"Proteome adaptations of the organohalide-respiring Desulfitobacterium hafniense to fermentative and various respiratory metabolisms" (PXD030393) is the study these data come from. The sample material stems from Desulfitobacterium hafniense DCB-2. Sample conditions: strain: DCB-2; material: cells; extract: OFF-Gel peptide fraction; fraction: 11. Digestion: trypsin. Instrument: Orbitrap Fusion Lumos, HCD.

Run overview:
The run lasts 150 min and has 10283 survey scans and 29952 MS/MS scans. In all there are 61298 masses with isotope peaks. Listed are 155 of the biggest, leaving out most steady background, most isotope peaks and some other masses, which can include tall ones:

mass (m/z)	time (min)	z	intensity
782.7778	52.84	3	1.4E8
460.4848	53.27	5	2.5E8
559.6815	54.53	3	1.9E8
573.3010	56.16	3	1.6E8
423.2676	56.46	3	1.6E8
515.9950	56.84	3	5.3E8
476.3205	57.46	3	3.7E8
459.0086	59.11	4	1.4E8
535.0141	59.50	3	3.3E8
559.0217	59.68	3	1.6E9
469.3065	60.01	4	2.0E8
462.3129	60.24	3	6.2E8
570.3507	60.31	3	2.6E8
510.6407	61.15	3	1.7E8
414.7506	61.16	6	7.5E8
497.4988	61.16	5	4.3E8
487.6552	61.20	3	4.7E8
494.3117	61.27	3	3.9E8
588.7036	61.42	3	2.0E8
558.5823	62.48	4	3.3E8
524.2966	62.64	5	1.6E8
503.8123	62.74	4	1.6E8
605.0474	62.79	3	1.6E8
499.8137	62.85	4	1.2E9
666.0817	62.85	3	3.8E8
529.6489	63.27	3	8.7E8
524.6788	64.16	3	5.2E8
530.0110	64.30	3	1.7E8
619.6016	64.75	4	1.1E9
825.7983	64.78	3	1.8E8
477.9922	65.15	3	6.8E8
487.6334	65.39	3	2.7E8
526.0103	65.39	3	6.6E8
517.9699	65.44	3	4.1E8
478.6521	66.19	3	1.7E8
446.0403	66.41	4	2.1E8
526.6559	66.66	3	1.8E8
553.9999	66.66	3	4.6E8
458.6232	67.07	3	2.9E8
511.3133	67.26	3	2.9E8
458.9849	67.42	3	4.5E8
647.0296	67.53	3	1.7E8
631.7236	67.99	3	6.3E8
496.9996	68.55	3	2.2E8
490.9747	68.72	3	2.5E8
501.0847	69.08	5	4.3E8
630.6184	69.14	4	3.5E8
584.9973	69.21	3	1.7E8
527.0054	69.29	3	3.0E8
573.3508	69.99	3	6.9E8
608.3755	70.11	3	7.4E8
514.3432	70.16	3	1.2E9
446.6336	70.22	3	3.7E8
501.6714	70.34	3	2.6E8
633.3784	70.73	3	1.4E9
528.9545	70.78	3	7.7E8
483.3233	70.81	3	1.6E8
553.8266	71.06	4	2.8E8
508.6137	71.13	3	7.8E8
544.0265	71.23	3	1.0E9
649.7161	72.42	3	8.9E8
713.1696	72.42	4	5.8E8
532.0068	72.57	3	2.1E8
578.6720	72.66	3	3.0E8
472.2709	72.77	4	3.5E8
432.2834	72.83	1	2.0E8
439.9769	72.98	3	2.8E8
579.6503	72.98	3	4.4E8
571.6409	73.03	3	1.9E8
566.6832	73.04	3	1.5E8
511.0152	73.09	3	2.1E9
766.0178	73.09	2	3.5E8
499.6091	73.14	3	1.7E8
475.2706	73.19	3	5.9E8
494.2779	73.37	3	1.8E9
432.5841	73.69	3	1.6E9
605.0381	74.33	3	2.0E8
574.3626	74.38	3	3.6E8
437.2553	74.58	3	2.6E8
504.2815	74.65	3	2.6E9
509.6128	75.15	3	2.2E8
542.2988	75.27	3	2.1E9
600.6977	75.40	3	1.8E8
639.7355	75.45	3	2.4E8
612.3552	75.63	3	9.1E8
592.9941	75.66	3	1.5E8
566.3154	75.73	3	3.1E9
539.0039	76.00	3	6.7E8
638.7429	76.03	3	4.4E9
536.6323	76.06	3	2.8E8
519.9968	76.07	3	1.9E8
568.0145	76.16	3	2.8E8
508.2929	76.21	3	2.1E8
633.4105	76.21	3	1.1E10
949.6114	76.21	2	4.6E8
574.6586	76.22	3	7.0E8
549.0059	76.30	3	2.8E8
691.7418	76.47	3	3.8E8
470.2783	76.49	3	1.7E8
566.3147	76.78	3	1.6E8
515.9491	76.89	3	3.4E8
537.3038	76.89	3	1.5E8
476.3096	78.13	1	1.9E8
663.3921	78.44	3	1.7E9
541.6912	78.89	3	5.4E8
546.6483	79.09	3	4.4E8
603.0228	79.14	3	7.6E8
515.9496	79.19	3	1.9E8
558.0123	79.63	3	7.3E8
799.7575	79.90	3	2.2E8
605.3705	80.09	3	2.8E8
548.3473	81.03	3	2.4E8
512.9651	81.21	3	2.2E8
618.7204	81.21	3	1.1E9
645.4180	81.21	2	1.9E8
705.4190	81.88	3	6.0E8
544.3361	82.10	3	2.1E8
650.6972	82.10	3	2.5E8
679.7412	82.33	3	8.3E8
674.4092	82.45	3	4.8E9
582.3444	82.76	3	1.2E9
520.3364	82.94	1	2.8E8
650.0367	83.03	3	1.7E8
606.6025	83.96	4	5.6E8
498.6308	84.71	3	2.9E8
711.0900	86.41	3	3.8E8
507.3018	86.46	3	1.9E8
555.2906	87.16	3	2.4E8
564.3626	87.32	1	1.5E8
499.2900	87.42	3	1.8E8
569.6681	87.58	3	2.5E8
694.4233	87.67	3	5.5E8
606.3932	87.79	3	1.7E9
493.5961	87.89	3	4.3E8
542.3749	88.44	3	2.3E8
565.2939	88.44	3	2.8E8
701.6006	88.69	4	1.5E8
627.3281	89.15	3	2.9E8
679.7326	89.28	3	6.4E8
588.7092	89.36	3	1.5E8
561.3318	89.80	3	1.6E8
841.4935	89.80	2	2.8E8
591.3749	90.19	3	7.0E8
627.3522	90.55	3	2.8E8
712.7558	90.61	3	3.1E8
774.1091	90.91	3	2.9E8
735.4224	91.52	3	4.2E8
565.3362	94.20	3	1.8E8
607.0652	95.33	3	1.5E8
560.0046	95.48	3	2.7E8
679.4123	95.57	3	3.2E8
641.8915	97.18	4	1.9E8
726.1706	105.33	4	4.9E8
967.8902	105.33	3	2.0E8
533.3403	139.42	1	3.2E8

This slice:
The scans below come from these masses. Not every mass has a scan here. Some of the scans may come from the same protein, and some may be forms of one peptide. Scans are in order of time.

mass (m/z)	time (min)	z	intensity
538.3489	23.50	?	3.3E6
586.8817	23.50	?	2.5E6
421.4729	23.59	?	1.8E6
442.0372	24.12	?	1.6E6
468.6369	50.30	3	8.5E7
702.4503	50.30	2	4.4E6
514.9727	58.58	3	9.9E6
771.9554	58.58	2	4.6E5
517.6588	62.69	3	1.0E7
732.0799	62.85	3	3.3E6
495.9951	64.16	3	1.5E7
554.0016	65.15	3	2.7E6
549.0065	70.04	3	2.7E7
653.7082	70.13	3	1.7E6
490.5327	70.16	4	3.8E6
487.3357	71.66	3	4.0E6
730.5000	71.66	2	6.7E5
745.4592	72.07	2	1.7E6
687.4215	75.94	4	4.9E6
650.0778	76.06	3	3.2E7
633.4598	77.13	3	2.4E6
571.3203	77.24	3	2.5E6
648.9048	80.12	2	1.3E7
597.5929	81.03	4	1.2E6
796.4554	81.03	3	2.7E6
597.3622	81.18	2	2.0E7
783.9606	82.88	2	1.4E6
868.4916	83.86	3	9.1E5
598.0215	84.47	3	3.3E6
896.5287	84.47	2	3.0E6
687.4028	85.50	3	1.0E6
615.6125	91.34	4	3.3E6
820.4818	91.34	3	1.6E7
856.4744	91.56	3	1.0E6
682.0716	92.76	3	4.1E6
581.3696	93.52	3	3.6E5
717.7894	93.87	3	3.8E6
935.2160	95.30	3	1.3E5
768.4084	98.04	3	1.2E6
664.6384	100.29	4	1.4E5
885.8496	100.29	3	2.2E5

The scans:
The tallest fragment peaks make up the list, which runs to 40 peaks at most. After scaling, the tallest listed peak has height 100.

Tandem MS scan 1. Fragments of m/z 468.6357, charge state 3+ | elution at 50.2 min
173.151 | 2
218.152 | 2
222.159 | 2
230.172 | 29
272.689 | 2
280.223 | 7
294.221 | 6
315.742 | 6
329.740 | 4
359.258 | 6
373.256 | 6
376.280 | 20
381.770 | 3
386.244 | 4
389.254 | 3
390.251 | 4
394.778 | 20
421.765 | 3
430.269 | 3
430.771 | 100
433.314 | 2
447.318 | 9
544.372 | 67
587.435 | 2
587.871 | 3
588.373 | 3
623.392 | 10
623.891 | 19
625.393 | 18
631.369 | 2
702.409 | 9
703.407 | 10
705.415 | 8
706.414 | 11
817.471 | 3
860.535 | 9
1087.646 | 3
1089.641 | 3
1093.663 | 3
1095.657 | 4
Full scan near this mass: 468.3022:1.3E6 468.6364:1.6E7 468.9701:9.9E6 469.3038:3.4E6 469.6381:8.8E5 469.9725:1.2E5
Peak labels: y1+ +K(+229.16) = 376.28; y2+ +A = 447.32; y3+ +P = 544.37; y3++ = 272.69; y6+ +ASD = 817.47; b1+ +(+229.16)-K(+229.16) = 587.44; b1++ = 294.22; b2++ +A = 329.74; b3++ +S = 373.26; b4+ +D = 860.54; b4++ = 430.77; b4-H2O++ = 421.77; whole tag = 230.17
Candidate: (+229.16)-K(+229.16)ASDPAK(+229.16) [99%]

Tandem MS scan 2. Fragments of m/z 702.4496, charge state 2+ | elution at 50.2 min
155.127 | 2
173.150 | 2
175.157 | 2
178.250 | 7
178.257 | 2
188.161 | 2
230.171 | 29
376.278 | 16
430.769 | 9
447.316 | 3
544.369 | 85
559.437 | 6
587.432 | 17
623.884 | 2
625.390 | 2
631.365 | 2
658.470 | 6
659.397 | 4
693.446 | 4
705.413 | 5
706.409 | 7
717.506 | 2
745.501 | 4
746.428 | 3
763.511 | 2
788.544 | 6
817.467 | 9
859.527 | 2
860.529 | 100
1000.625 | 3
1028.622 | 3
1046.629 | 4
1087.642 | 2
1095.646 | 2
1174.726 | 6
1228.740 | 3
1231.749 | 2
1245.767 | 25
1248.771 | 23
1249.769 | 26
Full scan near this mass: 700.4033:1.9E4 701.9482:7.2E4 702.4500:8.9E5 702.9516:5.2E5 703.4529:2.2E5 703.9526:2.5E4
Same neutral mass as scan 1, at another charge and at about the same time. Recurring here: scan 1's b1+, b4+, b4++, y1+, y2+, y3+ and y6+.
Peak labels: y1+ +K(+229.16) = 376.28; y2+ +A = 447.32; y3+ +P = 544.37; y4+ +D = 659.40; y5+ +S = 746.43; y6+ +A = 817.47; b1+ +(+229.16)-K(+229.16) = 587.43; b2+ +A = 658.47; b3+ +S = 745.50; b4+ +D = 860.53; b4++ = 430.77; b6+ +PA = 1028.62; a1+ = 559.44; a3+ = 717.51; a6+ = 1000.63; precursor-H2O++ = 693.45; whole tag = 230.17
Candidate: (+229.16)-K(+229.16)ASDPAK(+229.16) [99%]

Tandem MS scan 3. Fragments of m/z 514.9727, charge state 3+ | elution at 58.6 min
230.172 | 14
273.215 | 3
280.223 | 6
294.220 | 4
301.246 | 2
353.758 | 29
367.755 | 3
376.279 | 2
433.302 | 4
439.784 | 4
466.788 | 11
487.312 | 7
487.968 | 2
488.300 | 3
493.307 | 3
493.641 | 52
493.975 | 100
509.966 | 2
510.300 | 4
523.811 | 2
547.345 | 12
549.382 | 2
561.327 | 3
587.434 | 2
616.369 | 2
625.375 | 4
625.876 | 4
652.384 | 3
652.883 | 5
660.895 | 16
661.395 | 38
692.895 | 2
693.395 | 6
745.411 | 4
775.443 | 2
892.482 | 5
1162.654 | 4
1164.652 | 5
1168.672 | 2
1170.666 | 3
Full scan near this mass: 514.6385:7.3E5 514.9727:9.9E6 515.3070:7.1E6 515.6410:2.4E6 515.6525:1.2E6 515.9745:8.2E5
Peak labels: y1+ +K(+229.16) = 376.28; y2+ +G = 433.30; y3+ +N = 547.35; b1+ +(+229.16)-K(+229.16) = 587.43; b1++ = 294.22; b2++ +F = 367.76; y5-CH4SO+ = 745.41; y6-CH4SO+ = 892.48; precursor-CH4SO+++ = 493.64; whole tag = 230.17
Candidate: (+229.16)-K(+229.16)FM(+15.99)DNGK(+229.16) [90%]

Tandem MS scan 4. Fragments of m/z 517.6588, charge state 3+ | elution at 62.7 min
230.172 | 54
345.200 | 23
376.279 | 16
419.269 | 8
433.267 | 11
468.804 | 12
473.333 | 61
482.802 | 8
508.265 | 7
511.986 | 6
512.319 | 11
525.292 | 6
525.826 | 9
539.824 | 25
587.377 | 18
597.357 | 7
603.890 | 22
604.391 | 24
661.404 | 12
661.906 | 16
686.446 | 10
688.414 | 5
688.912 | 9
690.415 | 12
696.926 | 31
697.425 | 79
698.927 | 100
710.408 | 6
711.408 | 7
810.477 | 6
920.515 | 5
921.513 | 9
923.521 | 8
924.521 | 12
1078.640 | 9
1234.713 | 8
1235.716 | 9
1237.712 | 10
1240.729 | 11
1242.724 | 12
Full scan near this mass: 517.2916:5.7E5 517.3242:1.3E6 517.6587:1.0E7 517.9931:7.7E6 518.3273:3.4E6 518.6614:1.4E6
Peak labels: y1+ +K(+229.16) = 376.28; y2+ +P = 473.33; y3+ +N = 587.38; y4+ +V = 686.45; y6++ +YK(+229.16) = 603.89; b1+ +(+229.16)-D = 345.20; b2+ +Y = 508.27; b3++ +K(+229.16) = 433.27; b4++ +V = 482.80; b5+ +N = 1078.64; b5++ = 539.82; precursor-NH3+++ = 511.99; whole tag = 230.17; precursor-NH3+++ M+1 = 512.32; y6++ M+1 = 604.39
Candidate: (+229.16)-DYK(+229.16)VNPK(+229.16) [99%]

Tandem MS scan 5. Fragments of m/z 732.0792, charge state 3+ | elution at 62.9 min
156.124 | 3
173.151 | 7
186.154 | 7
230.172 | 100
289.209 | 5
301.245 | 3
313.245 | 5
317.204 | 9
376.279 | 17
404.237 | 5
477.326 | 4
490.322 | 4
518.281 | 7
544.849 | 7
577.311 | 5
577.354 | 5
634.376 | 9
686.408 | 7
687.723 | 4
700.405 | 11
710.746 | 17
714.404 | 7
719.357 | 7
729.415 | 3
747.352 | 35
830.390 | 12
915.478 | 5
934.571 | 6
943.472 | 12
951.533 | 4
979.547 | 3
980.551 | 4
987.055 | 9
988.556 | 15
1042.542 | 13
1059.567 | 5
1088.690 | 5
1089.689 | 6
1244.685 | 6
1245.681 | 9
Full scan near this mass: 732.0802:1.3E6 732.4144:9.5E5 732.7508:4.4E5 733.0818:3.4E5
Peak labels: y1+ +K(+229.16) = 376.28; y2+ +N = 490.32; y3+ +S = 577.35; y4+ +G = 634.38; y6+ +K(+229.16)P = 1088.69; y6++ = 544.85; b1+ +(+229.16)-S = 317.20; b2+ +S = 404.24; b3+ +N = 518.28; b6+ +GGD = 747.35; y5-NH3+ = 714.40; b7-CH4SO+ = 830.39; b8-CH4SO+ = 943.47; b9-CH4SO+ = 1042.54; a1+ = 289.21; a6+ = 719.36; precursor-CH4SO+++ = 710.75; whole tag = 230.17; y6+ M+1 = 1089.69
Candidate: (+229.16)-SSNGGDM(+15.99)LVK(+229.16)PGSNK(+229.16) [99%]

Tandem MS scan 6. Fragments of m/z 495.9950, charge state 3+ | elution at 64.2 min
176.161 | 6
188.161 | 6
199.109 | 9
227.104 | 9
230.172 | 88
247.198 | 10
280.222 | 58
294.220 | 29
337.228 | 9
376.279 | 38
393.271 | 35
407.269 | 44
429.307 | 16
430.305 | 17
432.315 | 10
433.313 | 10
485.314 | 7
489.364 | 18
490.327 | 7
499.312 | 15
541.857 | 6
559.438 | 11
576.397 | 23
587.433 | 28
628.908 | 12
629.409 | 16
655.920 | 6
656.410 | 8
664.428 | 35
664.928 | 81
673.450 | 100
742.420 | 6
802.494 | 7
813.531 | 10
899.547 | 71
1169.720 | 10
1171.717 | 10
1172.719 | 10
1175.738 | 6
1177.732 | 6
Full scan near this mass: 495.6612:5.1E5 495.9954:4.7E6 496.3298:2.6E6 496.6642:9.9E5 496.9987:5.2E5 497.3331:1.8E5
Peak labels: y1+ +K(+229.16) = 376.28; y2+ +I = 489.36; y3+ +S = 576.40; y4+ +P = 673.45; y4++ = 337.23; y5+ +E = 802.49; y6+ +P = 899.55; b1+ +(+229.16)-K(+229.16) = 587.43; b1++ = 294.22; b3+ +PE = 813.53; b3++ = 407.27; b5++ +PS = 499.31; a1+ = 559.44; internal-PE-CO = 199.11; internal-PE = 227.10; whole tag = 230.17
Candidate: (+229.16)-K(+229.16)PEPSIK(+229.16) [99%]

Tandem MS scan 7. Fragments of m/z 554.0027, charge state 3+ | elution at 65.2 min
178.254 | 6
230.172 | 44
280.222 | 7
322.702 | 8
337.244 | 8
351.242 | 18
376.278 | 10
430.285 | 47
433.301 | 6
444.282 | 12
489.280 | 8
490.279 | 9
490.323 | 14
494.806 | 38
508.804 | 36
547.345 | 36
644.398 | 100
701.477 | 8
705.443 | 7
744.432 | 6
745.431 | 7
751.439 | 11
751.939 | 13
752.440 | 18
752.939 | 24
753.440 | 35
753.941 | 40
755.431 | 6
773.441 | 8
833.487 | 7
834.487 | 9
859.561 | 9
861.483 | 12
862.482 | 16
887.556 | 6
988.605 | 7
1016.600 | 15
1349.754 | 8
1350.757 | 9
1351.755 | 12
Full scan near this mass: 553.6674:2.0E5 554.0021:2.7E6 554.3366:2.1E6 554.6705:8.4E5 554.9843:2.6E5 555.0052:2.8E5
Peak labels: y1+ +K(+229.16) = 376.28; y2+ +G = 433.30; y3+ +G = 490.32; y4+ +G = 547.35; y5+ +P = 644.40; y5++ = 322.70; y6+ +E = 773.44; b2+ +(+229.16)-K(+229.16)N = 701.48; b2++ = 351.24; b3+ +W = 887.56; b3++ = 444.28; b4+ +E = 1016.60; b4++ = 508.80; y6-H2O+ = 755.43; a3+ = 859.56; a4+ = 988.61; whole tag = 230.17
Candidate: (+229.16)-K(+229.16)NWEPGGGK(+229.16) [99%]

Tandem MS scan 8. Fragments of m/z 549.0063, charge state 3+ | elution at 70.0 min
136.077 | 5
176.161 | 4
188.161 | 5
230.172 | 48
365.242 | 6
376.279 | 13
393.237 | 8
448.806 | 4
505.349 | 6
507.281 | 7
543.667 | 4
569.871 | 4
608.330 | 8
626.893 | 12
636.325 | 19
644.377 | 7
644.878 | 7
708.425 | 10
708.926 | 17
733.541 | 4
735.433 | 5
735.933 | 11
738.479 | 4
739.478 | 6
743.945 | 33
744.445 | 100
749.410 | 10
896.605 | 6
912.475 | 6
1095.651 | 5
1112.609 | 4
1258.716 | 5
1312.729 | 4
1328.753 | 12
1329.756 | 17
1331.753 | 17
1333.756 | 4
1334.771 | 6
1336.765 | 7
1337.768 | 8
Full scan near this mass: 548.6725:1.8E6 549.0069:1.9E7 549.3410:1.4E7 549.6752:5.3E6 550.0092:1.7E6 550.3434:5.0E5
Peak labels: y1+ +K(+229.16) = 376.28; y2+ +K(+229.16) = 733.54; y3+ +Y = 896.61; y3++ = 448.81; y4++ +I = 505.35; y5++ +E = 569.87; y6++ +N = 626.89; b1+ +(+229.16)-Y = 393.24; b2+ +N = 507.28; b3+ +E = 636.33; b4+ +I = 749.41; b5+ +Y = 912.48; a1+ = 365.24; a3+ = 608.33; imm(Y) = 136.08; whole tag = 230.17
Candidate: (+229.16)-YNEIYK(+229.16)K(+229.16) [99%]

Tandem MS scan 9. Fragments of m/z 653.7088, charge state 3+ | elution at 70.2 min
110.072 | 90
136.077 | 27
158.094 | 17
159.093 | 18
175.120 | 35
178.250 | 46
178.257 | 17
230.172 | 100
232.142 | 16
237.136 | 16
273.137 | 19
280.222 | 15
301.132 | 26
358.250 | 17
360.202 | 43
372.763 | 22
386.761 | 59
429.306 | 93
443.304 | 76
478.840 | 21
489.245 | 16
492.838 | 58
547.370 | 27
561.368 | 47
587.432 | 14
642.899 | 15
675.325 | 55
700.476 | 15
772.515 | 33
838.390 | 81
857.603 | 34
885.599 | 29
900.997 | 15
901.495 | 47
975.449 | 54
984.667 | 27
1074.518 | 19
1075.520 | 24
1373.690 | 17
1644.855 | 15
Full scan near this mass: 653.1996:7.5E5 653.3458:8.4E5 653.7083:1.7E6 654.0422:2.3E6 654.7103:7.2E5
Peak labels: y1+ +R = 175.12; y2+ +G = 232.14; y3+ +Q = 360.20; y4+ +E = 489.25; y5+ +W = 675.33; y6+ +Y = 838.39; y7+ +H = 975.45; y8+ +V = 1074.52; b1+ +(+229.16)-K(+229.16) = 587.43; b2++ +Q = 358.25; b3+ +G = 772.52; b3++ = 386.76; b4+ +I = 885.60; b4++ = 443.30; b5+ +V = 984.67; b5++ = 492.84; b6++ +H = 561.37; b7++ +Y = 642.90; y1-NH3+ = 158.09; a4+ = 857.60; internal-VH = 237.14; internal-HY-CO = 273.14; internal-HY = 301.13; imm(H) = 110.07; imm(Y) = 136.08; imm(W) = 159.09; whole tag = 230.17; y8+ M+1 = 1075.52
Candidate: (+229.16)-K(+229.16)QGIVHYWEQGR [99%]

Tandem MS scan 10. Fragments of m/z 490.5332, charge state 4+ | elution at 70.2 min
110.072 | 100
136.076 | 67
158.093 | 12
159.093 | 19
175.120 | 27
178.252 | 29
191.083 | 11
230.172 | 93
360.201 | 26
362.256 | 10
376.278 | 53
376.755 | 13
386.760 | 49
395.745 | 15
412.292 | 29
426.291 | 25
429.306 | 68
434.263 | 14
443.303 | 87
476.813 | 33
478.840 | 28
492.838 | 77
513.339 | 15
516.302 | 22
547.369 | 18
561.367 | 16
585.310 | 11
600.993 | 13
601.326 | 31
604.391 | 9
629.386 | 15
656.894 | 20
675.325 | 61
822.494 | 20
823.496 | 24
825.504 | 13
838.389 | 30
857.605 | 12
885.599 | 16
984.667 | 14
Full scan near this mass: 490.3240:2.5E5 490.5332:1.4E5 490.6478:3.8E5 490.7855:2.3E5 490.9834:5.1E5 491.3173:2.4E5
Same neutral mass as scan 9, at another charge and at about the same time. Recurring here: that scan's b4++, b5+, b5++, b6++, y1+, y3+, y5+ and y6+.
Peak labels: y1+ +R = 175.12; y3+ +QG = 360.20; y5+ +WE = 675.33; y6+ +Y = 838.39; b3++ +(+229.16)-K(+229.16)QG = 386.76; b4+ +I = 885.60; b4++ = 443.30; b5+ +V = 984.67; b5++ = 492.84; b6++ +H = 561.37; y1-NH3+ = 158.09; a4+ = 857.61; imm(H) = 110.07; imm(Y) = 136.08; imm(W) = 159.09; whole tag = 230.17
Candidate: (+229.16)-K(+229.16)QGIVHYWEQGR [99%]

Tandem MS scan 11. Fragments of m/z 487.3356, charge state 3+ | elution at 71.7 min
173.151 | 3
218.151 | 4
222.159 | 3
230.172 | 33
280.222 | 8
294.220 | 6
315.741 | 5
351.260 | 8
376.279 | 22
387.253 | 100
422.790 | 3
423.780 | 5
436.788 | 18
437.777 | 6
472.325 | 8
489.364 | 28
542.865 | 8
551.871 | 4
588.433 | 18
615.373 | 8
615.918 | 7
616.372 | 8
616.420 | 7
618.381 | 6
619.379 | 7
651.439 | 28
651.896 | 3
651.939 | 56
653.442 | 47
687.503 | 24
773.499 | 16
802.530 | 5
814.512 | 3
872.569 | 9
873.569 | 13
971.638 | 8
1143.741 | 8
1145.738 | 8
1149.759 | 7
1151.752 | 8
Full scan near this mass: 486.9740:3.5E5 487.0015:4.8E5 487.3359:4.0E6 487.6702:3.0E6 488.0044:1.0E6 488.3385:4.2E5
Peak labels: y1+ +K(+229.16) = 376.28; y2+ +L = 489.36; y3+ +V = 588.43; y4+ +V = 687.50; y5+ +D = 802.53; y6+ +A = 873.57; b1++ +(+229.16)-K(+229.16) = 294.22; b3+ +AD = 773.50; b3++ = 387.25; b4+ +V = 872.57; b4++ = 436.79; b5+ +V = 971.64; b6++ +L = 542.87; whole tag = 230.17
Candidate: (+229.16)-K(+229.16)ADVVLK(+229.16) [99%]

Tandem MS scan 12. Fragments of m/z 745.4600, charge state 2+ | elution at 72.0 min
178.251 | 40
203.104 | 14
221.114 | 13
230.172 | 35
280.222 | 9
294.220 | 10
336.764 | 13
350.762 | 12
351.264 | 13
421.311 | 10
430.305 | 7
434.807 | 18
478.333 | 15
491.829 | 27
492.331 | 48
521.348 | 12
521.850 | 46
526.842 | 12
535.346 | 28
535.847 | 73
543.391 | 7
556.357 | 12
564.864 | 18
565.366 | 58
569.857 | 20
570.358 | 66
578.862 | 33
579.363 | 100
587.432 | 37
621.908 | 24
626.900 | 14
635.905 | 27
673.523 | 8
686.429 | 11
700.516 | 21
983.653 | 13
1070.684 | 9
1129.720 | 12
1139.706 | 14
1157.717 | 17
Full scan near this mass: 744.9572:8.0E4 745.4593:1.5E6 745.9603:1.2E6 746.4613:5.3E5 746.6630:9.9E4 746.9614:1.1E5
Peak labels: y2+ +TT = 221.11; b1+ +(+229.16)-K(+229.16) = 587.43; b2+ +L = 700.52; b5++ +PAN = 491.83; b6++ +S = 535.35; b7++ +S = 578.86; y2-H2O+ = 203.10; b7-H2O++ = 569.86; whole tag = 230.17
Candidate: (+229.16)-K(+229.16)LPANSSLTT [90%]

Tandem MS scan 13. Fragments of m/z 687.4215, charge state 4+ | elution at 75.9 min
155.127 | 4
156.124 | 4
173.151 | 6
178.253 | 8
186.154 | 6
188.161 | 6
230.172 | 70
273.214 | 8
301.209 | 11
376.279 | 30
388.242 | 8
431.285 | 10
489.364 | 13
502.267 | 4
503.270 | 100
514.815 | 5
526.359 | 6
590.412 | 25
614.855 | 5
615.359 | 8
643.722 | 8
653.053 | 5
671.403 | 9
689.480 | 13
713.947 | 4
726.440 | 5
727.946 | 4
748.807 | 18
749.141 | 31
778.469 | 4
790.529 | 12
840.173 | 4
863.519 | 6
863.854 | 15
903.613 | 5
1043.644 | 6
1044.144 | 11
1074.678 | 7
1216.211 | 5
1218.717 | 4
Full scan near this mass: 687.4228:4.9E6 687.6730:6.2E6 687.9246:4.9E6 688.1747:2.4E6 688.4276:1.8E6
Peak labels: y1+ +K(+229.16) = 376.28; y2+ +I = 489.36; y3+ +T = 590.41; y4+ +V = 689.48; y5+ +T = 790.53; y6+ +L = 903.61; y8+ +GN = 1074.68; y15+++ = 748.81; b1+ +(+229.16)-A = 301.21; b2+ +S = 388.24; b3+ +D = 503.27; b6++ +PAK(+229.16) = 514.82; b8++ +AE = 614.86; b12+++ = 615.36; b13+++ +L = 653.05; a1+ = 273.21; internal-PAK(+229.16) = 526.36; internal-PAK(+229.16)AE = 726.44; whole tag = 230.17; y15+++ M+1 = 749.14
Candidate: (+229.16)-ASDPAK(+229.16)AESK(+229.16)GNLTVTIK(+229.16) [99%]

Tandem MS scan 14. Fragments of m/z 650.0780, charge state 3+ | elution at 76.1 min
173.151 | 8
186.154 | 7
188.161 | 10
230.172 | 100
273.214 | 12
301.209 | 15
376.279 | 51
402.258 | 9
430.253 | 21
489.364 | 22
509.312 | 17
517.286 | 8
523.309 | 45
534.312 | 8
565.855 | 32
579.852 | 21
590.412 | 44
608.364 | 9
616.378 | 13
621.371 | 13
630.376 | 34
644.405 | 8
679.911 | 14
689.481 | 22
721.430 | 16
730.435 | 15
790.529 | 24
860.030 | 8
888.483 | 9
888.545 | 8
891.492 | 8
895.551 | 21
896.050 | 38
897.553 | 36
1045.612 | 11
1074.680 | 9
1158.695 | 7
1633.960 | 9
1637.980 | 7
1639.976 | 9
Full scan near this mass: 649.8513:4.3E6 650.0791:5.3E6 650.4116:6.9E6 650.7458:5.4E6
Against scan 13, the neutral mass is about 798.44 Da lighter. Shared peaks include that scan's b1+, y1+, y2+, y3+, y4+, y5+ and y8+.
Peak labels: y1+ +K(+229.16) = 376.28; y2+ +I = 489.36; y3+ +T = 590.41; y4+ +V = 689.48; y5+ +T = 790.53; y8+ +GNL = 1074.68; b1+ +(+229.16)-A = 301.21; b2+ +E = 430.25; b3+ +S = 517.29; b6+ +K(+229.16)GN = 1045.61; b6++ = 523.31; b7+ +L = 1158.70; b7++ = 579.85; b8++ +T = 630.38; b9++ +V = 679.91; b10++ +T = 730.44; b8-H2O++ = 621.37; b10-H2O++ = 721.43; a1+ = 273.21; a2+ = 402.26; precursor-NH3+++ = 644.41; whole tag = 230.17
Candidate: (+229.16)-AESK(+229.16)GNLTVTIK(+229.16) [99%]

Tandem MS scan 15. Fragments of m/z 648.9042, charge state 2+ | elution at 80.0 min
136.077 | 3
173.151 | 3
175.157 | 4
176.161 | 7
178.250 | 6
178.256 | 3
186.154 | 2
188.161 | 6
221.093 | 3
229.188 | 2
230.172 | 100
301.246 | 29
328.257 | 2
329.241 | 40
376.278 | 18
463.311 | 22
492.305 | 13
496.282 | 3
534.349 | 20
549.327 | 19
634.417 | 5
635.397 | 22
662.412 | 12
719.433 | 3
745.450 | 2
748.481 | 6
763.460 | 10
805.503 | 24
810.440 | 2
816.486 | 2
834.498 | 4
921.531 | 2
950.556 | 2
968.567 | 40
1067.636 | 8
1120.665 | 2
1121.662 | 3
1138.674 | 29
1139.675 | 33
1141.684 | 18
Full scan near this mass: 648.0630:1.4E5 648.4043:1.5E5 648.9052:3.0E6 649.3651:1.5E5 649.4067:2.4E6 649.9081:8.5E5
Peak labels: y1+ +K(+229.16) = 376.28; y2+ +S = 463.31; y3+ +A = 534.35; y4+ +T = 635.40; y5+ +L = 748.48; y6+ +G = 805.50; y7+ +Y = 968.57; b1+ +(+229.16)-V = 329.24; b2+ +Y = 492.31; b3+ +G = 549.33; b4+ +L = 662.41; b5+ +T = 763.46; b6+ +A = 834.50; b7+ +S = 921.53; y7-H2O+ = 950.56; b5-H2O+ = 745.45; b6-H2O+ = 816.49; a1+ = 301.25; a4+ = 634.42; internal-YG = 221.09; imm(Y) = 136.08; whole tag = 230.17
Candidate: (+229.16)-VYGLTASK(+229.16) [99%]

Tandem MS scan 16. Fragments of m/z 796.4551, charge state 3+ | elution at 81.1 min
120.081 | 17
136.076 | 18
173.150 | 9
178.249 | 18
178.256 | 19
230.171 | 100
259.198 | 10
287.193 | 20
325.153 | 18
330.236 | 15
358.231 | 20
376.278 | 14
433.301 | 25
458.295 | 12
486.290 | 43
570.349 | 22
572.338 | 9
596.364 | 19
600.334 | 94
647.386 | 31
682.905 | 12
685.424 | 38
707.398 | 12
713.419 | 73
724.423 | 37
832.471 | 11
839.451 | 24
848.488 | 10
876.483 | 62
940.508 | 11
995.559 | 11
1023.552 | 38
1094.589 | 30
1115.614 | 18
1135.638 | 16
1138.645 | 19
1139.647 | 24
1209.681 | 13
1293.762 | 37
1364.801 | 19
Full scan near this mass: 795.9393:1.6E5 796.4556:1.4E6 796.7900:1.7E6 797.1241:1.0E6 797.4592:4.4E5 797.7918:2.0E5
Peak labels: y1+ +K(+229.16) = 376.28; y2+ +G = 433.30; y3+ +Y = 596.36; y4+ +Q = 724.42; y5+ +D = 839.45; y7+ +PK(+229.16) = 1293.76; y7++ = 647.39; y8+ +A = 1364.80; y8++ = 682.91; b1+ +(+229.16)-G = 287.19; b2+ +A = 358.23; b3+ +Q = 486.29; b4+ +N = 600.33; b5+ +I = 713.42; b6+ +Y = 876.48; b7+ +F = 1023.55; b8+ +A = 1094.59; b11++ +PK(+229.16)D = 832.47; y4-NH3+ = 707.40; a1+ = 259.20; a2+ = 330.24; a3+ = 458.30; a4+ = 572.34; a5+ = 685.42; a6+ = 848.49; a7+ = 995.56; internal-PK(+229.16)D = 570.35; imm(F) = 120.08; imm(Y) = 136.08; whole tag = 230.17
Candidate: (+229.16)-GAQNIYFAPK(+229.16)DQYGK(+229.16) [99%]

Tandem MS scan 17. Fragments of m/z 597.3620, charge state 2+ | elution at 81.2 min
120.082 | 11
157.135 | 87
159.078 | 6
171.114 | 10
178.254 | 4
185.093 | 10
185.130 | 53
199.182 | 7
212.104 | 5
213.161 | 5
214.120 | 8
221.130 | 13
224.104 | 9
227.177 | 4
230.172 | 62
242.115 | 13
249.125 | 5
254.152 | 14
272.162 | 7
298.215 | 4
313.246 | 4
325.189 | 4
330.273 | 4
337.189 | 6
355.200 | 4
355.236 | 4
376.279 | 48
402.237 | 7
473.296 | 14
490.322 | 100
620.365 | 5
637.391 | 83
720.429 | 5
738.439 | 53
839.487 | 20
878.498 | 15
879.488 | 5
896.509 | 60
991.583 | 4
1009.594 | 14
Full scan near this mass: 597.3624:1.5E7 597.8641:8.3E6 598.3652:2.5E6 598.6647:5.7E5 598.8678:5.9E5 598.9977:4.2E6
Peak labels: y1+ +K(+229.16) = 376.28; y2+ +N = 490.32; y3+ +F = 637.39; y4+ +T = 738.44; y5+ +T = 839.49; y6+ +G = 896.51; y7+ +L = 1009.59; b2+ +AL = 185.13; b3+ +L = 298.22; b4+ +G = 355.24; y2-NH3+ = 473.30; y3-NH3+ = 620.37; y4-H2O+ = 720.43; y6-H2O+ = 878.50; y6-NH3+ = 879.49; y7-H2O+ = 991.58; a2+ = 157.14; internal-GT = 159.08; internal-LG = 171.11; internal-LL-CO = 199.18; internal-TF-CO = 221.13; internal-LL = 227.18; internal-TF = 249.13; internal-LGT-H2O = 254.15; internal-LGT = 272.16; imm(F) = 120.08; whole tag = 230.17
Candidate: ALLGTTFNK(+229.16) [99%]

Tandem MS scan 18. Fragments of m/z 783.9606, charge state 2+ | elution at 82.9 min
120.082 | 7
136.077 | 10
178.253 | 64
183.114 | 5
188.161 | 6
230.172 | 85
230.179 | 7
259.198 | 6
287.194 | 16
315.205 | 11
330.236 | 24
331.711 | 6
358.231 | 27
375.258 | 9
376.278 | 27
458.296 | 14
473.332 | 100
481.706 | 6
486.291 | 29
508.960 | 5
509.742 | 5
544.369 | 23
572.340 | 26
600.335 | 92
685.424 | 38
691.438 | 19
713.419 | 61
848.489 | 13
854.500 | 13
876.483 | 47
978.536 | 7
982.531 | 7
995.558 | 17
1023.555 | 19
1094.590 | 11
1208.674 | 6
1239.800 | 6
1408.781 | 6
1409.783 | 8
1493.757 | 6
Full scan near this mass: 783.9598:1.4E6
Compared with scan 16, the neutral mass is about 820.44 Da lighter. Shared peaks include that scan's b2+, b3+, b4+, b5+, b6+, b7+, b8+ and y1+. Shifted by that mass: scan 16's y7+ to 473.33 (y2+ here), y8+ to 544.37 (y3+ here).
Peak labels: y1+ +K(+229.16) = 376.28; y2+ +P = 473.33; y3+ +A = 544.37; y4+ +F = 691.44; y5+ +Y = 854.50; b1+ +(+229.16)-G = 287.19; b2+ +A = 358.23; b3+ +Q = 486.29; b4+ +N = 600.34; b5+ +I = 713.42; b6+ +Y = 876.48; b7+ +F = 1023.56; b8+ +A = 1094.59; a1+ = 259.20; a2+ = 330.24; a3+ = 458.30; a4+ = 572.34; a5+ = 685.42; a6+ = 848.49; a7+ = 995.56; imm(F) = 120.08; imm(Y) = 136.08; whole tag = 230.17
Candidate: (+229.16)-GAQNIYFAPK(+229.16) [99%]

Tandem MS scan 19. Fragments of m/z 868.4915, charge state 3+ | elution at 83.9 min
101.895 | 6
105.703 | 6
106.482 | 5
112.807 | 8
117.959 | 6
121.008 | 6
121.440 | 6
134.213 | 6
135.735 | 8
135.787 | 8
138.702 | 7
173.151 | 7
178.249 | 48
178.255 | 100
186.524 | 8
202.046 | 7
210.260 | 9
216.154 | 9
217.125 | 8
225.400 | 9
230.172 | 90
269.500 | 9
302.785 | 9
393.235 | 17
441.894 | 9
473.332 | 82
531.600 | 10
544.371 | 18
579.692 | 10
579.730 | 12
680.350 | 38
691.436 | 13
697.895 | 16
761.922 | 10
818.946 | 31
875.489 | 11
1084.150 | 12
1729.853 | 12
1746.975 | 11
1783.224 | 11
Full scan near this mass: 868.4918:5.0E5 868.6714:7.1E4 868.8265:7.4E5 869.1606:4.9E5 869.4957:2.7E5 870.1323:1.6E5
Relative to scan 18, this peptide measures about 1036.55 Da heavier. The peaks in common include that scan's y2+, y3+ and y4+.
Peak labels: y2+ +PK(+229.16) = 473.33; y3+ +A = 544.37; y4+ +F = 691.44; b1+ +(+229.16)-Y = 393.24; b4+ +TAD = 680.35; b10++ = 697.90; b11++ +Q = 761.92; b12++ +N = 818.95; b13++ +I = 875.49; whole tag = 230.17
Candidate: (+229.16)-YTADGTAK(+229.16)GAQNIYFAPK(+229.16) [98%]

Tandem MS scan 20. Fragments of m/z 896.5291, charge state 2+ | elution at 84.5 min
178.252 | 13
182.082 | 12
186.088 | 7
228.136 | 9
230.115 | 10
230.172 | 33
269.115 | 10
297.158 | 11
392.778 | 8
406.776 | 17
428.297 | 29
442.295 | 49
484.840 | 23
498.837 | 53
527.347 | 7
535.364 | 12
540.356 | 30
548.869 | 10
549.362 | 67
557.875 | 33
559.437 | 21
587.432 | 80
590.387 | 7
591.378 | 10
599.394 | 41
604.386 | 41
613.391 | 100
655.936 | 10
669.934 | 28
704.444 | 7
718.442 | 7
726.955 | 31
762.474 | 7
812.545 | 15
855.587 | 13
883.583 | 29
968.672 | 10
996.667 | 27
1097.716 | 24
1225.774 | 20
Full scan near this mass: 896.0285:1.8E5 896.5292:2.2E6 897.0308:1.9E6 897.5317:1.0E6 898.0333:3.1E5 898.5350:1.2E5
Peak labels: y1+ +Y = 182.08; y2+ +S = 269.12; b1+ +(+229.16)-K(+229.16) = 587.43; b3+ +PQ = 812.55; b4+ +A = 883.58; b5+ +L = 996.67; b6+ +T = 1097.72; b6++ = 549.36; b7+ +Q = 1225.77; b7++ = 613.39; b8++ +L = 669.93; b9++ +N = 726.96; b10++ +A = 762.47; b6-H2O++ = 540.36; b7-H2O++ = 604.39; b9-NH3++ = 718.44; a1+ = 559.44; a4+ = 855.59; a5+ = 968.67; internal-NA = 186.09; internal-LN = 228.14; internal-TQ = 230.12; internal-PQA = 297.16; whole tag = 230.17
Candidate: (+229.16)-K(+229.16)PQALTQLNASY [99%]

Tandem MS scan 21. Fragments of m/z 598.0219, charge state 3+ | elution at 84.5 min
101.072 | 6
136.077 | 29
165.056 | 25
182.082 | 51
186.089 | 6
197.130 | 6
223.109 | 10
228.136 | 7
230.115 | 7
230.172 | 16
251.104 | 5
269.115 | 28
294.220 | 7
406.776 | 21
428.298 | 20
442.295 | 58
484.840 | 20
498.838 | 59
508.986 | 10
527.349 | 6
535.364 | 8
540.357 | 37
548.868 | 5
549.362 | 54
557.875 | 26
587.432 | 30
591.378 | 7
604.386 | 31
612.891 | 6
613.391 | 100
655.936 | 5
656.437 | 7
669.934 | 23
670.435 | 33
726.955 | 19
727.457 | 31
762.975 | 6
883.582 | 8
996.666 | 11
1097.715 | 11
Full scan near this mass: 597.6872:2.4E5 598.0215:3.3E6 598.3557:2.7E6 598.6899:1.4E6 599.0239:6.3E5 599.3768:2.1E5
The same neutral mass as scan 20, at another charge and at about the same time. Recurring here: that scan's b5+, b6+, b6++, b7++, b8++, b9++, y1+ and y2+.
Peak labels: y1+ +Y = 182.08; y2+ +S = 269.12; b1+ +(+229.16)-K(+229.16) = 587.43; b1++ = 294.22; b3++ +PQ = 406.78; b4+ +A = 883.58; b4++ = 442.30; b5+ +L = 996.67; b5++ = 498.84; b6+ +T = 1097.72; b6++ = 549.36; b7++ +Q = 613.39; b8++ +L = 669.93; b9++ +N = 726.96; y2-H2O+ = 251.10; b6-H2O++ = 540.36; b7-H2O++ = 604.39; internal-NA = 186.09; internal-LN = 228.14; internal-TQ = 230.12; imm(Q) = 101.07; imm(Y) = 136.08; whole tag = 230.17; b8++ M+1 = 670.44; b9++ M+1 = 727.46
Candidate: (+229.16)-K(+229.16)PQALTQLNASY [99%]

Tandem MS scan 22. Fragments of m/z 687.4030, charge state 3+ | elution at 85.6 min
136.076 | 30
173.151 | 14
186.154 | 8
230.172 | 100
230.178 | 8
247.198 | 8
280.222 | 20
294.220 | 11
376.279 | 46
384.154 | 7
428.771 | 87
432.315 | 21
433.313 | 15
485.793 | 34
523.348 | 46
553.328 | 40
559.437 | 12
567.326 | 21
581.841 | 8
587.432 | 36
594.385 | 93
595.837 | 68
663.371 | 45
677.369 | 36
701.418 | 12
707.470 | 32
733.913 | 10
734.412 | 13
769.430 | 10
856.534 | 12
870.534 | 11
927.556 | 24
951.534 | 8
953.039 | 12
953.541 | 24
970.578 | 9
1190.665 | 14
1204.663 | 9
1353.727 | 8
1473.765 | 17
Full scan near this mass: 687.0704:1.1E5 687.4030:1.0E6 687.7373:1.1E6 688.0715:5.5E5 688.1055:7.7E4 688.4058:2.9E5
Peak labels: y1+ +K(+229.16) = 376.28; y2+ +F = 523.35; y3+ +A = 594.39; y4+ +I = 707.47; y5+ +Y = 870.53; y6+ +G = 927.56; y8+ +NY = 1204.66; y11+ +PGD = 1473.77; b1+ +(+229.16)-K(+229.16) = 587.43; b1++ = 294.22; b4+ +PGD = 856.53; b4++ = 428.77; b5+ +N = 970.58; b5++ = 485.79; b6++ +Y = 567.33; b7+ +G = 1190.67; b7++ = 595.84; b8+ +Y = 1353.73; b8++ = 677.37; b9++ +I = 733.91; b10++ +A = 769.43; a1+ = 559.44; internal-PGDN = 384.15; imm(Y) = 136.08; whole tag = 230.17; b9++ M+1 = 734.41
Candidate: (+229.16)-K(+229.16)PGDNYGYIAFK(+229.16) [99%]

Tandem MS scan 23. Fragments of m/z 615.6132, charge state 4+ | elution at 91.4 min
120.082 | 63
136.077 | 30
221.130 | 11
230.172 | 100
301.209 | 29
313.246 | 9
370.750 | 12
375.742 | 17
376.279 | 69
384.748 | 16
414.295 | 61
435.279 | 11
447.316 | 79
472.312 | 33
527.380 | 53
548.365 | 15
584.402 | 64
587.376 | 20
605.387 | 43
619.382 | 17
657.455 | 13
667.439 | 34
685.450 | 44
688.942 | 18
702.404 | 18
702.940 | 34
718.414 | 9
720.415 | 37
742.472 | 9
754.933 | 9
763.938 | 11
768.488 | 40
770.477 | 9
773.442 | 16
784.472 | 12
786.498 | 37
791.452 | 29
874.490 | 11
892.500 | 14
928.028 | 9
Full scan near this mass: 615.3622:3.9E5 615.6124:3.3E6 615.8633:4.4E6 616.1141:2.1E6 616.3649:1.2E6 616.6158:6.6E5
Peak labels: y1+ +K(+229.16) = 376.28; y2+ +A = 447.32; y3+ +T = 548.37; y4+ +G = 605.39; y5+ +D = 720.42; y6+ +A = 791.45; y7+ +T = 892.50; y10++ +NK(+229.16)Y = 763.94; b1+ +(+229.16)-A = 301.21; b2+ +L = 414.30; b3+ +L = 527.38; b4+ +G = 584.40; b5+ +T = 685.45; b6+ +T = 786.50; b9++ +FNK(+229.16) = 702.94; b10++ +Y = 784.47; b13++ +TAD = 928.03; y4-H2O+ = 587.38; y5-H2O+ = 702.40; y6-H2O+ = 773.44; y7-H2O+ = 874.49; y10-H2O++ = 754.93; b5-H2O+ = 667.44; b6-H2O+ = 768.49; a5+ = 657.46; internal-NK(+229.16) = 472.31; internal-FNK(+229.16) = 619.38; imm(F) = 120.08; imm(Y) = 136.08; whole tag = 230.17
Candidate: (+229.16)-ALLGTTFNK(+229.16)YTADGTAK(+229.16) [99%]

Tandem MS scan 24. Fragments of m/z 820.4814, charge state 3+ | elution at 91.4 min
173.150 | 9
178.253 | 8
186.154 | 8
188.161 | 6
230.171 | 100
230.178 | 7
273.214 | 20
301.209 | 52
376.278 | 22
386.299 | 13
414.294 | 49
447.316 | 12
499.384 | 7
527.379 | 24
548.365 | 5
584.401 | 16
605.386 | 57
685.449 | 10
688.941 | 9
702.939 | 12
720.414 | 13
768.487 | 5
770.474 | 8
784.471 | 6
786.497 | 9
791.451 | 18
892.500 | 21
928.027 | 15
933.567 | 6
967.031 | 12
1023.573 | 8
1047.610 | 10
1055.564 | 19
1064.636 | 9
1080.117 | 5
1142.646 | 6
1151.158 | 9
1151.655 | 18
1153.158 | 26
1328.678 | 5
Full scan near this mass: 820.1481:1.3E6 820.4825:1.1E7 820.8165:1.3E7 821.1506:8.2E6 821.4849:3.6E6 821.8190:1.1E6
The same neutral mass as scan 23, in a different charge state and at about the same time. The peaks in common include scan 23's b13++, y1+, y2+, y3+, y4+, y5+, y6+ and y7+.
Peak labels: y1+ +K(+229.16) = 376.28; y2+ +A = 447.32; y3+ +T = 548.37; y4+ +G = 605.39; y5+ +D = 720.41; y6+ +A = 791.45; y7+ +T = 892.50; y8+ +Y = 1055.56; y14++ = 967.03; y15++ +L = 1023.57; y16++ +L = 1080.12; b1+ +(+229.16)-A = 301.21; b2+ +L = 414.29; b3+ +L = 527.38; b4+ +G = 584.40; b5+ +T = 685.45; b6+ +T = 786.50; b7+ +F = 933.57; b8+ +N = 1047.61; b9++ +K(+229.16) = 702.94; b10++ +Y = 784.47; b13++ +TAD = 928.03; b6-H2O+ = 768.49; a1+ = 273.21; a2+ = 386.30; a3+ = 499.38; whole tag = 230.17
Candidate: (+229.16)-ALLGTTFNK(+229.16)YTADGTAK(+229.16) [99%]

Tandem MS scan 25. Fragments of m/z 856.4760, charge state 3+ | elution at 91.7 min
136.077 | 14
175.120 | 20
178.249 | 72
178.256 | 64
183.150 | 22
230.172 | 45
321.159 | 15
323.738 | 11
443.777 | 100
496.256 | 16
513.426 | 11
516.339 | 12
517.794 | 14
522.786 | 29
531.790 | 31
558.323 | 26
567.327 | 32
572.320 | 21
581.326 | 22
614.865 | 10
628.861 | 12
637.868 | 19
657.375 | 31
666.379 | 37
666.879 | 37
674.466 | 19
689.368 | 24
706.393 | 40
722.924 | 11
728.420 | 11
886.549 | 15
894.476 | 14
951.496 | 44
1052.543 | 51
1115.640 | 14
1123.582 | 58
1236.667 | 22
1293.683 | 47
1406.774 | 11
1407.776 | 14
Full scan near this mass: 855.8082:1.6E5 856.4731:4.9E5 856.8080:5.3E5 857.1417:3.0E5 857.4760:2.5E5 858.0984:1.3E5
Peak labels: y1+ +R = 175.12; y4+ +GTY = 496.26; y6+ +PI = 706.39; y8+ +ST = 894.48; y9+ +G = 951.50; y10+ +T = 1052.54; y11+ +A = 1123.58; y12+ +L = 1236.67; y13+ +G = 1293.68; y14+ +L = 1406.77; b2+ +(+229.16)-SK(+229.16) = 674.47; b5++ +P(+15.99)DC(+57.02) = 531.79; b6++ +V = 581.33; b7++ +L = 637.87; b8++ +G = 666.38; b9++ +L = 722.92; y2-NH3+ = 321.16; y6-NH3+ = 689.37; b5-H2O++ = 522.79; b6-H2O++ = 572.32; b7-H2O++ = 628.86; b8-H2O++ = 657.38; imm(Y) = 136.08; whole tag = 230.17; b8++ M+1 = 666.88; y14+ M+1 = 1407.78
Candidate: (+229.16)-SK(+229.16)P(+15.99)DC(+57.02)VLGLATGSTPIGTYR [50%] / something unlisted [50%]

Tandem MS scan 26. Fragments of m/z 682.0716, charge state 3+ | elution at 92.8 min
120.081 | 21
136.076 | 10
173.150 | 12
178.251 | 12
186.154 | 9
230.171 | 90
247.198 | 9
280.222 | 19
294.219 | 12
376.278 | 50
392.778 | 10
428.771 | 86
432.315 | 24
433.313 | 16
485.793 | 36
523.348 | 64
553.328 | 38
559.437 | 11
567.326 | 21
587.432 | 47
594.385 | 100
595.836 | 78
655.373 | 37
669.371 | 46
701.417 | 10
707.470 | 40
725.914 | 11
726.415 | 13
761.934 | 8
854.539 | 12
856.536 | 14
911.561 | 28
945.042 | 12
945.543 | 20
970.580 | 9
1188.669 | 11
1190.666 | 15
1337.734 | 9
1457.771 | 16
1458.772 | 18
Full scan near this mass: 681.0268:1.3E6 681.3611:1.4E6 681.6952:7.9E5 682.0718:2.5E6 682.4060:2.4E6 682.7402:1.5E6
Peak labels: y1+ +K(+229.16) = 376.28; y2+ +F = 523.35; y3+ +A = 594.39; y4+ +I = 707.47; y5+ +F = 854.54; y6+ +G = 911.56; y8+ +NY = 1188.67; y11+ +PGD = 1457.77; b1+ +(+229.16)-K(+229.16) = 587.43; b1++ = 294.22; b4+ +PGD = 856.54; b4++ = 428.77; b5+ +N = 970.58; b5++ = 485.79; b6++ +Y = 567.33; b7+ +G = 1190.67; b7++ = 595.84; b8+ +F = 1337.73; b8++ = 669.37; b9++ +I = 725.91; a1+ = 559.44; imm(F) = 120.08; imm(Y) = 136.08; whole tag = 230.17; b9++ M+1 = 726.42; y11+ M+1 = 1458.77
Candidate: (+229.16)-K(+229.16)PGDNYGFIAFK(+229.16) [99%]

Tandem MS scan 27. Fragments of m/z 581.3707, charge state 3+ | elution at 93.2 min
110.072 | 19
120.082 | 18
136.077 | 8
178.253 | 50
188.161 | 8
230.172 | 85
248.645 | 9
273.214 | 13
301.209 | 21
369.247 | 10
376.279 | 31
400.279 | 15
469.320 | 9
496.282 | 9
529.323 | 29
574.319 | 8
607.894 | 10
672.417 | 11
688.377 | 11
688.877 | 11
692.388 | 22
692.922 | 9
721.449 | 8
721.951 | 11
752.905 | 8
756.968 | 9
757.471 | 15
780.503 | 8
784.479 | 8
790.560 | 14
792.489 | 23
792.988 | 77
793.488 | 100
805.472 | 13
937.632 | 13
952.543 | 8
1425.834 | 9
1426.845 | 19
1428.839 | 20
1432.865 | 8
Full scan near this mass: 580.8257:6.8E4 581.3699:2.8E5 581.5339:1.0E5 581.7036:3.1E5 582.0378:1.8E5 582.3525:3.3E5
Peak labels: y1+ +K(+229.16) = 376.28; y3+ +GK(+229.16) = 790.56; y4+ +F = 937.63; y4++ = 469.32; y8++ = 721.45; b1+ +(+229.16)-A = 301.21; b2+ +V = 400.28; b3+ +E = 529.32; b4+ +Y = 692.39; b5+ +L = 805.47; b6+ +F = 952.54; a1+ = 273.21; imm(F) = 120.08; imm(Y) = 136.08; whole tag = 230.17; y8++ M+1 = 721.95
Candidate: (+229.16)-AVEYLFGK(+229.16)K(+229.16) [99%]

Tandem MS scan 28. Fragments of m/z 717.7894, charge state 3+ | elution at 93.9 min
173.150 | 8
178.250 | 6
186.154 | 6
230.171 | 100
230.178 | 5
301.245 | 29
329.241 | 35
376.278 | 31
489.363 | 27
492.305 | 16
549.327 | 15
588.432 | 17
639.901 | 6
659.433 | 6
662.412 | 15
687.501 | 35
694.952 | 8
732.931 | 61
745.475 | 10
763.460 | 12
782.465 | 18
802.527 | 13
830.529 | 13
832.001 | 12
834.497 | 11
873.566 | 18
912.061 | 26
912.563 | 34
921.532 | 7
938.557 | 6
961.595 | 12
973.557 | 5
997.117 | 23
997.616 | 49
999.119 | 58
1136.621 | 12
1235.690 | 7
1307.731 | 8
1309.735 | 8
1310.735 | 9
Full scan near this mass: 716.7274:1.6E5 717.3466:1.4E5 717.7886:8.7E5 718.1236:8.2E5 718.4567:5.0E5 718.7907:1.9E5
Against scan 11, the neutral mass is about 691.36 Da heavier. Recurring here: scan 11's y1+, y2+, y3+, y4+, y5+ and y6+. Shifted by that mass, divided by the ion's charge: scan 11's b1++ to 639.90 (b8++ here), b3++ to 732.93 (b10++ here), b4++ to 782.47 (b11++ here).
Peak labels: y1+ +K(+229.16) = 376.28; y2+ +L = 489.36; y3+ +V = 588.43; y4+ +V = 687.50; y5+ +D = 802.53; y6+ +A = 873.57; y8++ +SK(+229.16) = 659.43; y9++ +A = 694.95; y10++ +T = 745.48; y12++ +GL = 830.53; y13++ +Y = 912.06; b1+ +(+229.16)-V = 329.24; b2+ +Y = 492.31; b3+ +G = 549.33; b4+ +L = 662.41; b5+ +T = 763.46; b6+ +A = 834.50; b7+ +S = 921.53; b8++ +K(+229.16) = 639.90; b10++ +AD = 732.93; b11++ +V = 782.47; b12++ +V = 832.00; a1+ = 301.25; whole tag = 230.17; y13++ M+1 = 912.56
Candidate: (+229.16)-VYGLTASK(+229.16)ADVVLK(+229.16) [99%]

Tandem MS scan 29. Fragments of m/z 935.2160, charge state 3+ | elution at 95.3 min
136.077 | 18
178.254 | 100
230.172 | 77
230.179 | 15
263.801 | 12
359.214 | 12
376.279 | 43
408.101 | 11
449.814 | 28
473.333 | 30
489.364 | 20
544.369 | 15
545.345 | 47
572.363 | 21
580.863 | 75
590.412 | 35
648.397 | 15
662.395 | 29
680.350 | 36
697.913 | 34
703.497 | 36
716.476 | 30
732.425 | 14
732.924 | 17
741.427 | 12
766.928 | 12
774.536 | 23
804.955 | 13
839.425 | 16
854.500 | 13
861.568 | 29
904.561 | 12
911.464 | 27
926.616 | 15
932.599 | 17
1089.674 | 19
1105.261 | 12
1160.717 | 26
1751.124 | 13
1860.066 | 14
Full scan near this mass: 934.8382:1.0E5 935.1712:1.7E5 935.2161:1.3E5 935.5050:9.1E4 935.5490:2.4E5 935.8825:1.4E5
Peak labels: y1+ +K(+229.16) = 376.28; y2+ +L = 489.36; y3+ +T = 590.41; y4+ +L = 703.50; y5+ +A = 774.54; y6+ +S = 861.57; y7+ +A = 932.60; b1+ +(+229.16)-E = 359.21; b2+ +K(+229.16) = 716.48; b4+ +PI = 926.62; b5+ +Y = 1089.67; b5++ = 545.35; b6+ +A = 1160.72; b6++ = 580.86; b7++ +Y = 662.40; b8++ +A = 697.91; b9++ +S = 741.43; b9-H2O++ = 732.43; imm(Y) = 136.08; whole tag = 230.17; b9-H2O++ M+1 = 732.92
Candidate: (+229.16)-EK(+229.16)PIYAYASSTTTASALTLK(+229.16) [99%]

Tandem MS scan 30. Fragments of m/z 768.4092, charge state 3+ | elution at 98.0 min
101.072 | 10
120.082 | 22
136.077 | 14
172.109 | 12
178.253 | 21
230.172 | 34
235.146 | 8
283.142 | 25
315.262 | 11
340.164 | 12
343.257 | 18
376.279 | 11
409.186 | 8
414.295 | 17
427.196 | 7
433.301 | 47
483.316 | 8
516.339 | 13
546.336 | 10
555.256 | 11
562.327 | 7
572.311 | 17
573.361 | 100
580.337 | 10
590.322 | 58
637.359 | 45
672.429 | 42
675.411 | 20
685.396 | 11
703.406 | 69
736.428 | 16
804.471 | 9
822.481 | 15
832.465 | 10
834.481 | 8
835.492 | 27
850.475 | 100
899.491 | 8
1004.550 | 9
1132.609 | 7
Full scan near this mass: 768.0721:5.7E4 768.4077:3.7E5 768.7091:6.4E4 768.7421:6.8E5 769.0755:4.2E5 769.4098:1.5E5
Peak labels: no ion series assigned
Candidate: no peptide assigned

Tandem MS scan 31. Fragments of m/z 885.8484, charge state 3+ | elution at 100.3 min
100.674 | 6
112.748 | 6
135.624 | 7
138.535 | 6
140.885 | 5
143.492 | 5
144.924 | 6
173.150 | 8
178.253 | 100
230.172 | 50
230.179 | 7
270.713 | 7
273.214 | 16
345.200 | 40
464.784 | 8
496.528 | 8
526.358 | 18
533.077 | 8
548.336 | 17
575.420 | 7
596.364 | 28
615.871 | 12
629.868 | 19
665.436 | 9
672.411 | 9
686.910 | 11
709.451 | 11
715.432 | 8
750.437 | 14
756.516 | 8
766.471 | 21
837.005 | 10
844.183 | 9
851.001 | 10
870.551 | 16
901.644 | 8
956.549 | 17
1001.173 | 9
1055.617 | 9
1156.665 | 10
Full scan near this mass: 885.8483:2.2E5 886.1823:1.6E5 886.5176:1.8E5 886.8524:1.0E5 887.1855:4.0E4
Peak labels: y3+ +GYK(+229.16) = 596.36; y4+ +I = 709.45; y5+ +G = 766.47; y6+ +W(+3.99) = 956.55; y7+ +V = 1055.62; y8+ +T = 1156.67; b1+ +(+229.16)-D = 345.20; b4+ +PAK(+229.16) = 870.55; b6++ +PQ = 548.34; b7++ +Y = 629.87; b9++ +IQ = 750.44; internal-PAK(+229.16) = 526.36; whole tag = 230.17
Candidate: (+229.16)-DPAK(+229.16)PQYIQTVW(+3.99)GIGYK(+229.16) [90%]

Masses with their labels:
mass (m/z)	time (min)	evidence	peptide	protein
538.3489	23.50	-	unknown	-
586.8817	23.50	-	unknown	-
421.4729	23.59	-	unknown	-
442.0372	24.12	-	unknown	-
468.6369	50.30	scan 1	(+229.16)-K(+229.16)ASDPAK(+229.16)	Putative cell wall binding repeat 2-containing protein (B8FWI6)
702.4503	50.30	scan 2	(+229.16)-K(+229.16)ASDPAK(+229.16)	Putative cell wall binding repeat 2-containing protein (B8FWI6)
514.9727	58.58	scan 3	(+229.16)-K(+229.16)FM(+15.99)DNGK(+229.16)	Extracellular solute-binding protein family 3 (B8FYZ5)
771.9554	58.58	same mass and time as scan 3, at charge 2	(+229.16)-K(+229.16)FM(+15.99)DNGK(+229.16)	Extracellular solute-binding protein family 3 (B8FYZ5)
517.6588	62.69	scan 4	(+229.16)-DYK(+229.16)VNPK(+229.16)	Putative cell wall binding repeat 2-containing protein (B8FWI6)
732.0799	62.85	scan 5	(+229.16)-SSNGGDM(+15.99)LVK(+229.16)PGSNK(+229.16)	Molybdopterin oxidoreductase (B8FR75)
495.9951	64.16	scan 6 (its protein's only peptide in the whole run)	(+229.16)-K(+229.16)PEPSIK(+229.16)	asparaginase (B8G030) (rests on one peptide)
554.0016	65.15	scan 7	(+229.16)-K(+229.16)NWEPGGGK(+229.16)	Molybdopterin oxidoreductase (B8FR75)
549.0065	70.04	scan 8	(+229.16)-YNEIYK(+229.16)K(+229.16)	Extracellular solute-binding protein family 3 (B8FYZ5)
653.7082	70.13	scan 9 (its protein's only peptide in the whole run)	(+229.16)-K(+229.16)QGIVHYWEQGR	leuC (rests on one peptide)
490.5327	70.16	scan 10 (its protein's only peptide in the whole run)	(+229.16)-K(+229.16)QGIVHYWEQGR	leuC (rests on one peptide)
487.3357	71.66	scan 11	(+229.16)-K(+229.16)ADVVLK(+229.16)	Putative cell wall binding repeat 2-containing protein (B8FWI6)
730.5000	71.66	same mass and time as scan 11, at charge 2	(+229.16)-K(+229.16)ADVVLK(+229.16)	Putative cell wall binding repeat 2-containing protein (B8FWI6)
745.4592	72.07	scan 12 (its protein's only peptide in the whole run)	(+229.16)-K(+229.16)LPANSSLTT	EamA domain-containing protein (B8G0R9) (rests on one peptide)
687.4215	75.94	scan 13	(+229.16)-ASDPAK(+229.16)AESK(+229.16)GNLTVTIK(+229.16)	Putative cell wall binding repeat 2-containing protein (B8FWI6)
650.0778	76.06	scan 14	(+229.16)-AESK(+229.16)GNLTVTIK(+229.16)	Putative cell wall binding repeat 2-containing protein (B8FWI6)
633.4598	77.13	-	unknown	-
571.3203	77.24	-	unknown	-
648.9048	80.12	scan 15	(+229.16)-VYGLTASK(+229.16)	Putative cell wall binding repeat 2-containing protein (B8FWI6)
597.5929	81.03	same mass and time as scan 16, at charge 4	(+229.16)-GAQNIYFAPK(+229.16)DQYGK(+229.16)	Putative cell wall binding repeat 2-containing protein (B8FWI6)
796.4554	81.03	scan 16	(+229.16)-GAQNIYFAPK(+229.16)DQYGK(+229.16)	Putative cell wall binding repeat 2-containing protein (B8FWI6)
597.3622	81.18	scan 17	ALLGTTFNK(+229.16)	Putative cell wall binding repeat 2-containing protein (B8FWI6)
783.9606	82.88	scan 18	(+229.16)-GAQNIYFAPK(+229.16)	Putative cell wall binding repeat 2-containing protein (B8FWI6)
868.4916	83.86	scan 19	(+229.16)-YTADGTAK(+229.16)GAQNIYFAPK(+229.16)	Putative cell wall binding repeat 2-containing protein (B8FWI6)
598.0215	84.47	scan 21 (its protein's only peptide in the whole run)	(+229.16)-K(+229.16)PQALTQLNASY	Aliphatic sulfonates family ABC transporter, periplsmic ligand-binding protein (B8FQX1) (rests on one peptide)
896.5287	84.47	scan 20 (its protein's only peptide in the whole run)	(+229.16)-K(+229.16)PQALTQLNASY	Aliphatic sulfonates family ABC transporter, periplsmic ligand-binding protein (B8FQX1) (rests on one peptide)
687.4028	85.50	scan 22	(+229.16)-K(+229.16)PGDNYGYIAFK(+229.16)	a variant or close relative of Molybdopterin oxidoreductase (B8FR75)
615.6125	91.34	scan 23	(+229.16)-ALLGTTFNK(+229.16)YTADGTAK(+229.16)	Putative cell wall binding repeat 2-containing protein (B8FWI6)
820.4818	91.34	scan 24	(+229.16)-ALLGTTFNK(+229.16)YTADGTAK(+229.16)	Putative cell wall binding repeat 2-containing protein (B8FWI6)
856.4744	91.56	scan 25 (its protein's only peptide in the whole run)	(+229.16)-SK(+229.16)P(+15.99)DC(+57.02)VLGLATGSTPIGTYR (only a guess)	Glucosamine-6-phosphate deaminase (B8FP74), if the peptide is right (rests on one peptide)
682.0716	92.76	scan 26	(+229.16)-K(+229.16)PGDNYGFIAFK(+229.16)	Molybdopterin oxidoreductase (B8FR75)
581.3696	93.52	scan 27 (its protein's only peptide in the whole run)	(+229.16)-AVEYLFGK(+229.16)K(+229.16)	Amino acid carrier protein (B8G0E2) (rests on one peptide)
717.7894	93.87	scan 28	(+229.16)-VYGLTASK(+229.16)ADVVLK(+229.16)	Putative cell wall binding repeat 2-containing protein (B8FWI6)
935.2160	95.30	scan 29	(+229.16)-EK(+229.16)PIYAYASSTTTASALTLK(+229.16)	Putative cell wall binding repeat 2-containing protein (B8FWI6)
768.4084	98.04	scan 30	unknown	-
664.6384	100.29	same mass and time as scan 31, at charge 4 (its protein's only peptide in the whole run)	(+229.16)-DPAK(+229.16)PQYIQTVW(+3.99)GIGYK(+229.16)	Stage 0 sporulation protein A homolog (B8G223) (rests on one peptide)
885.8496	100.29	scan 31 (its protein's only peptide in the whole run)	(+229.16)-DPAK(+229.16)PQYIQTVW(+3.99)GIGYK(+229.16)	Stage 0 sporulation protein A homolog (B8G223) (rests on one peptide)

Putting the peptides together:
- Scans 1, 2, 4, 11, 13, 14, 15, 16, 17, 18, 19, 23, 24, 28 and 29: 13 peptides of Putative cell wall binding repeat 2-containing protein (Dhaf_4483, B8FWI6). These scans cover residues 893-912, 915-935, 971-989 and 1046-1077 of its 1135 residues.
- Scans 3 and 8: 2 peptides of Extracellular solute-binding protein family 3 (Dhaf_4752, B8FYZ5). These scans cover residues 247-260 of its 269 residues.
- Scans 5, 7, 22 and 26: 4 peptides of Molybdopterin oxidoreductase (Dhaf_1950, B8FR75) or of its close relatives.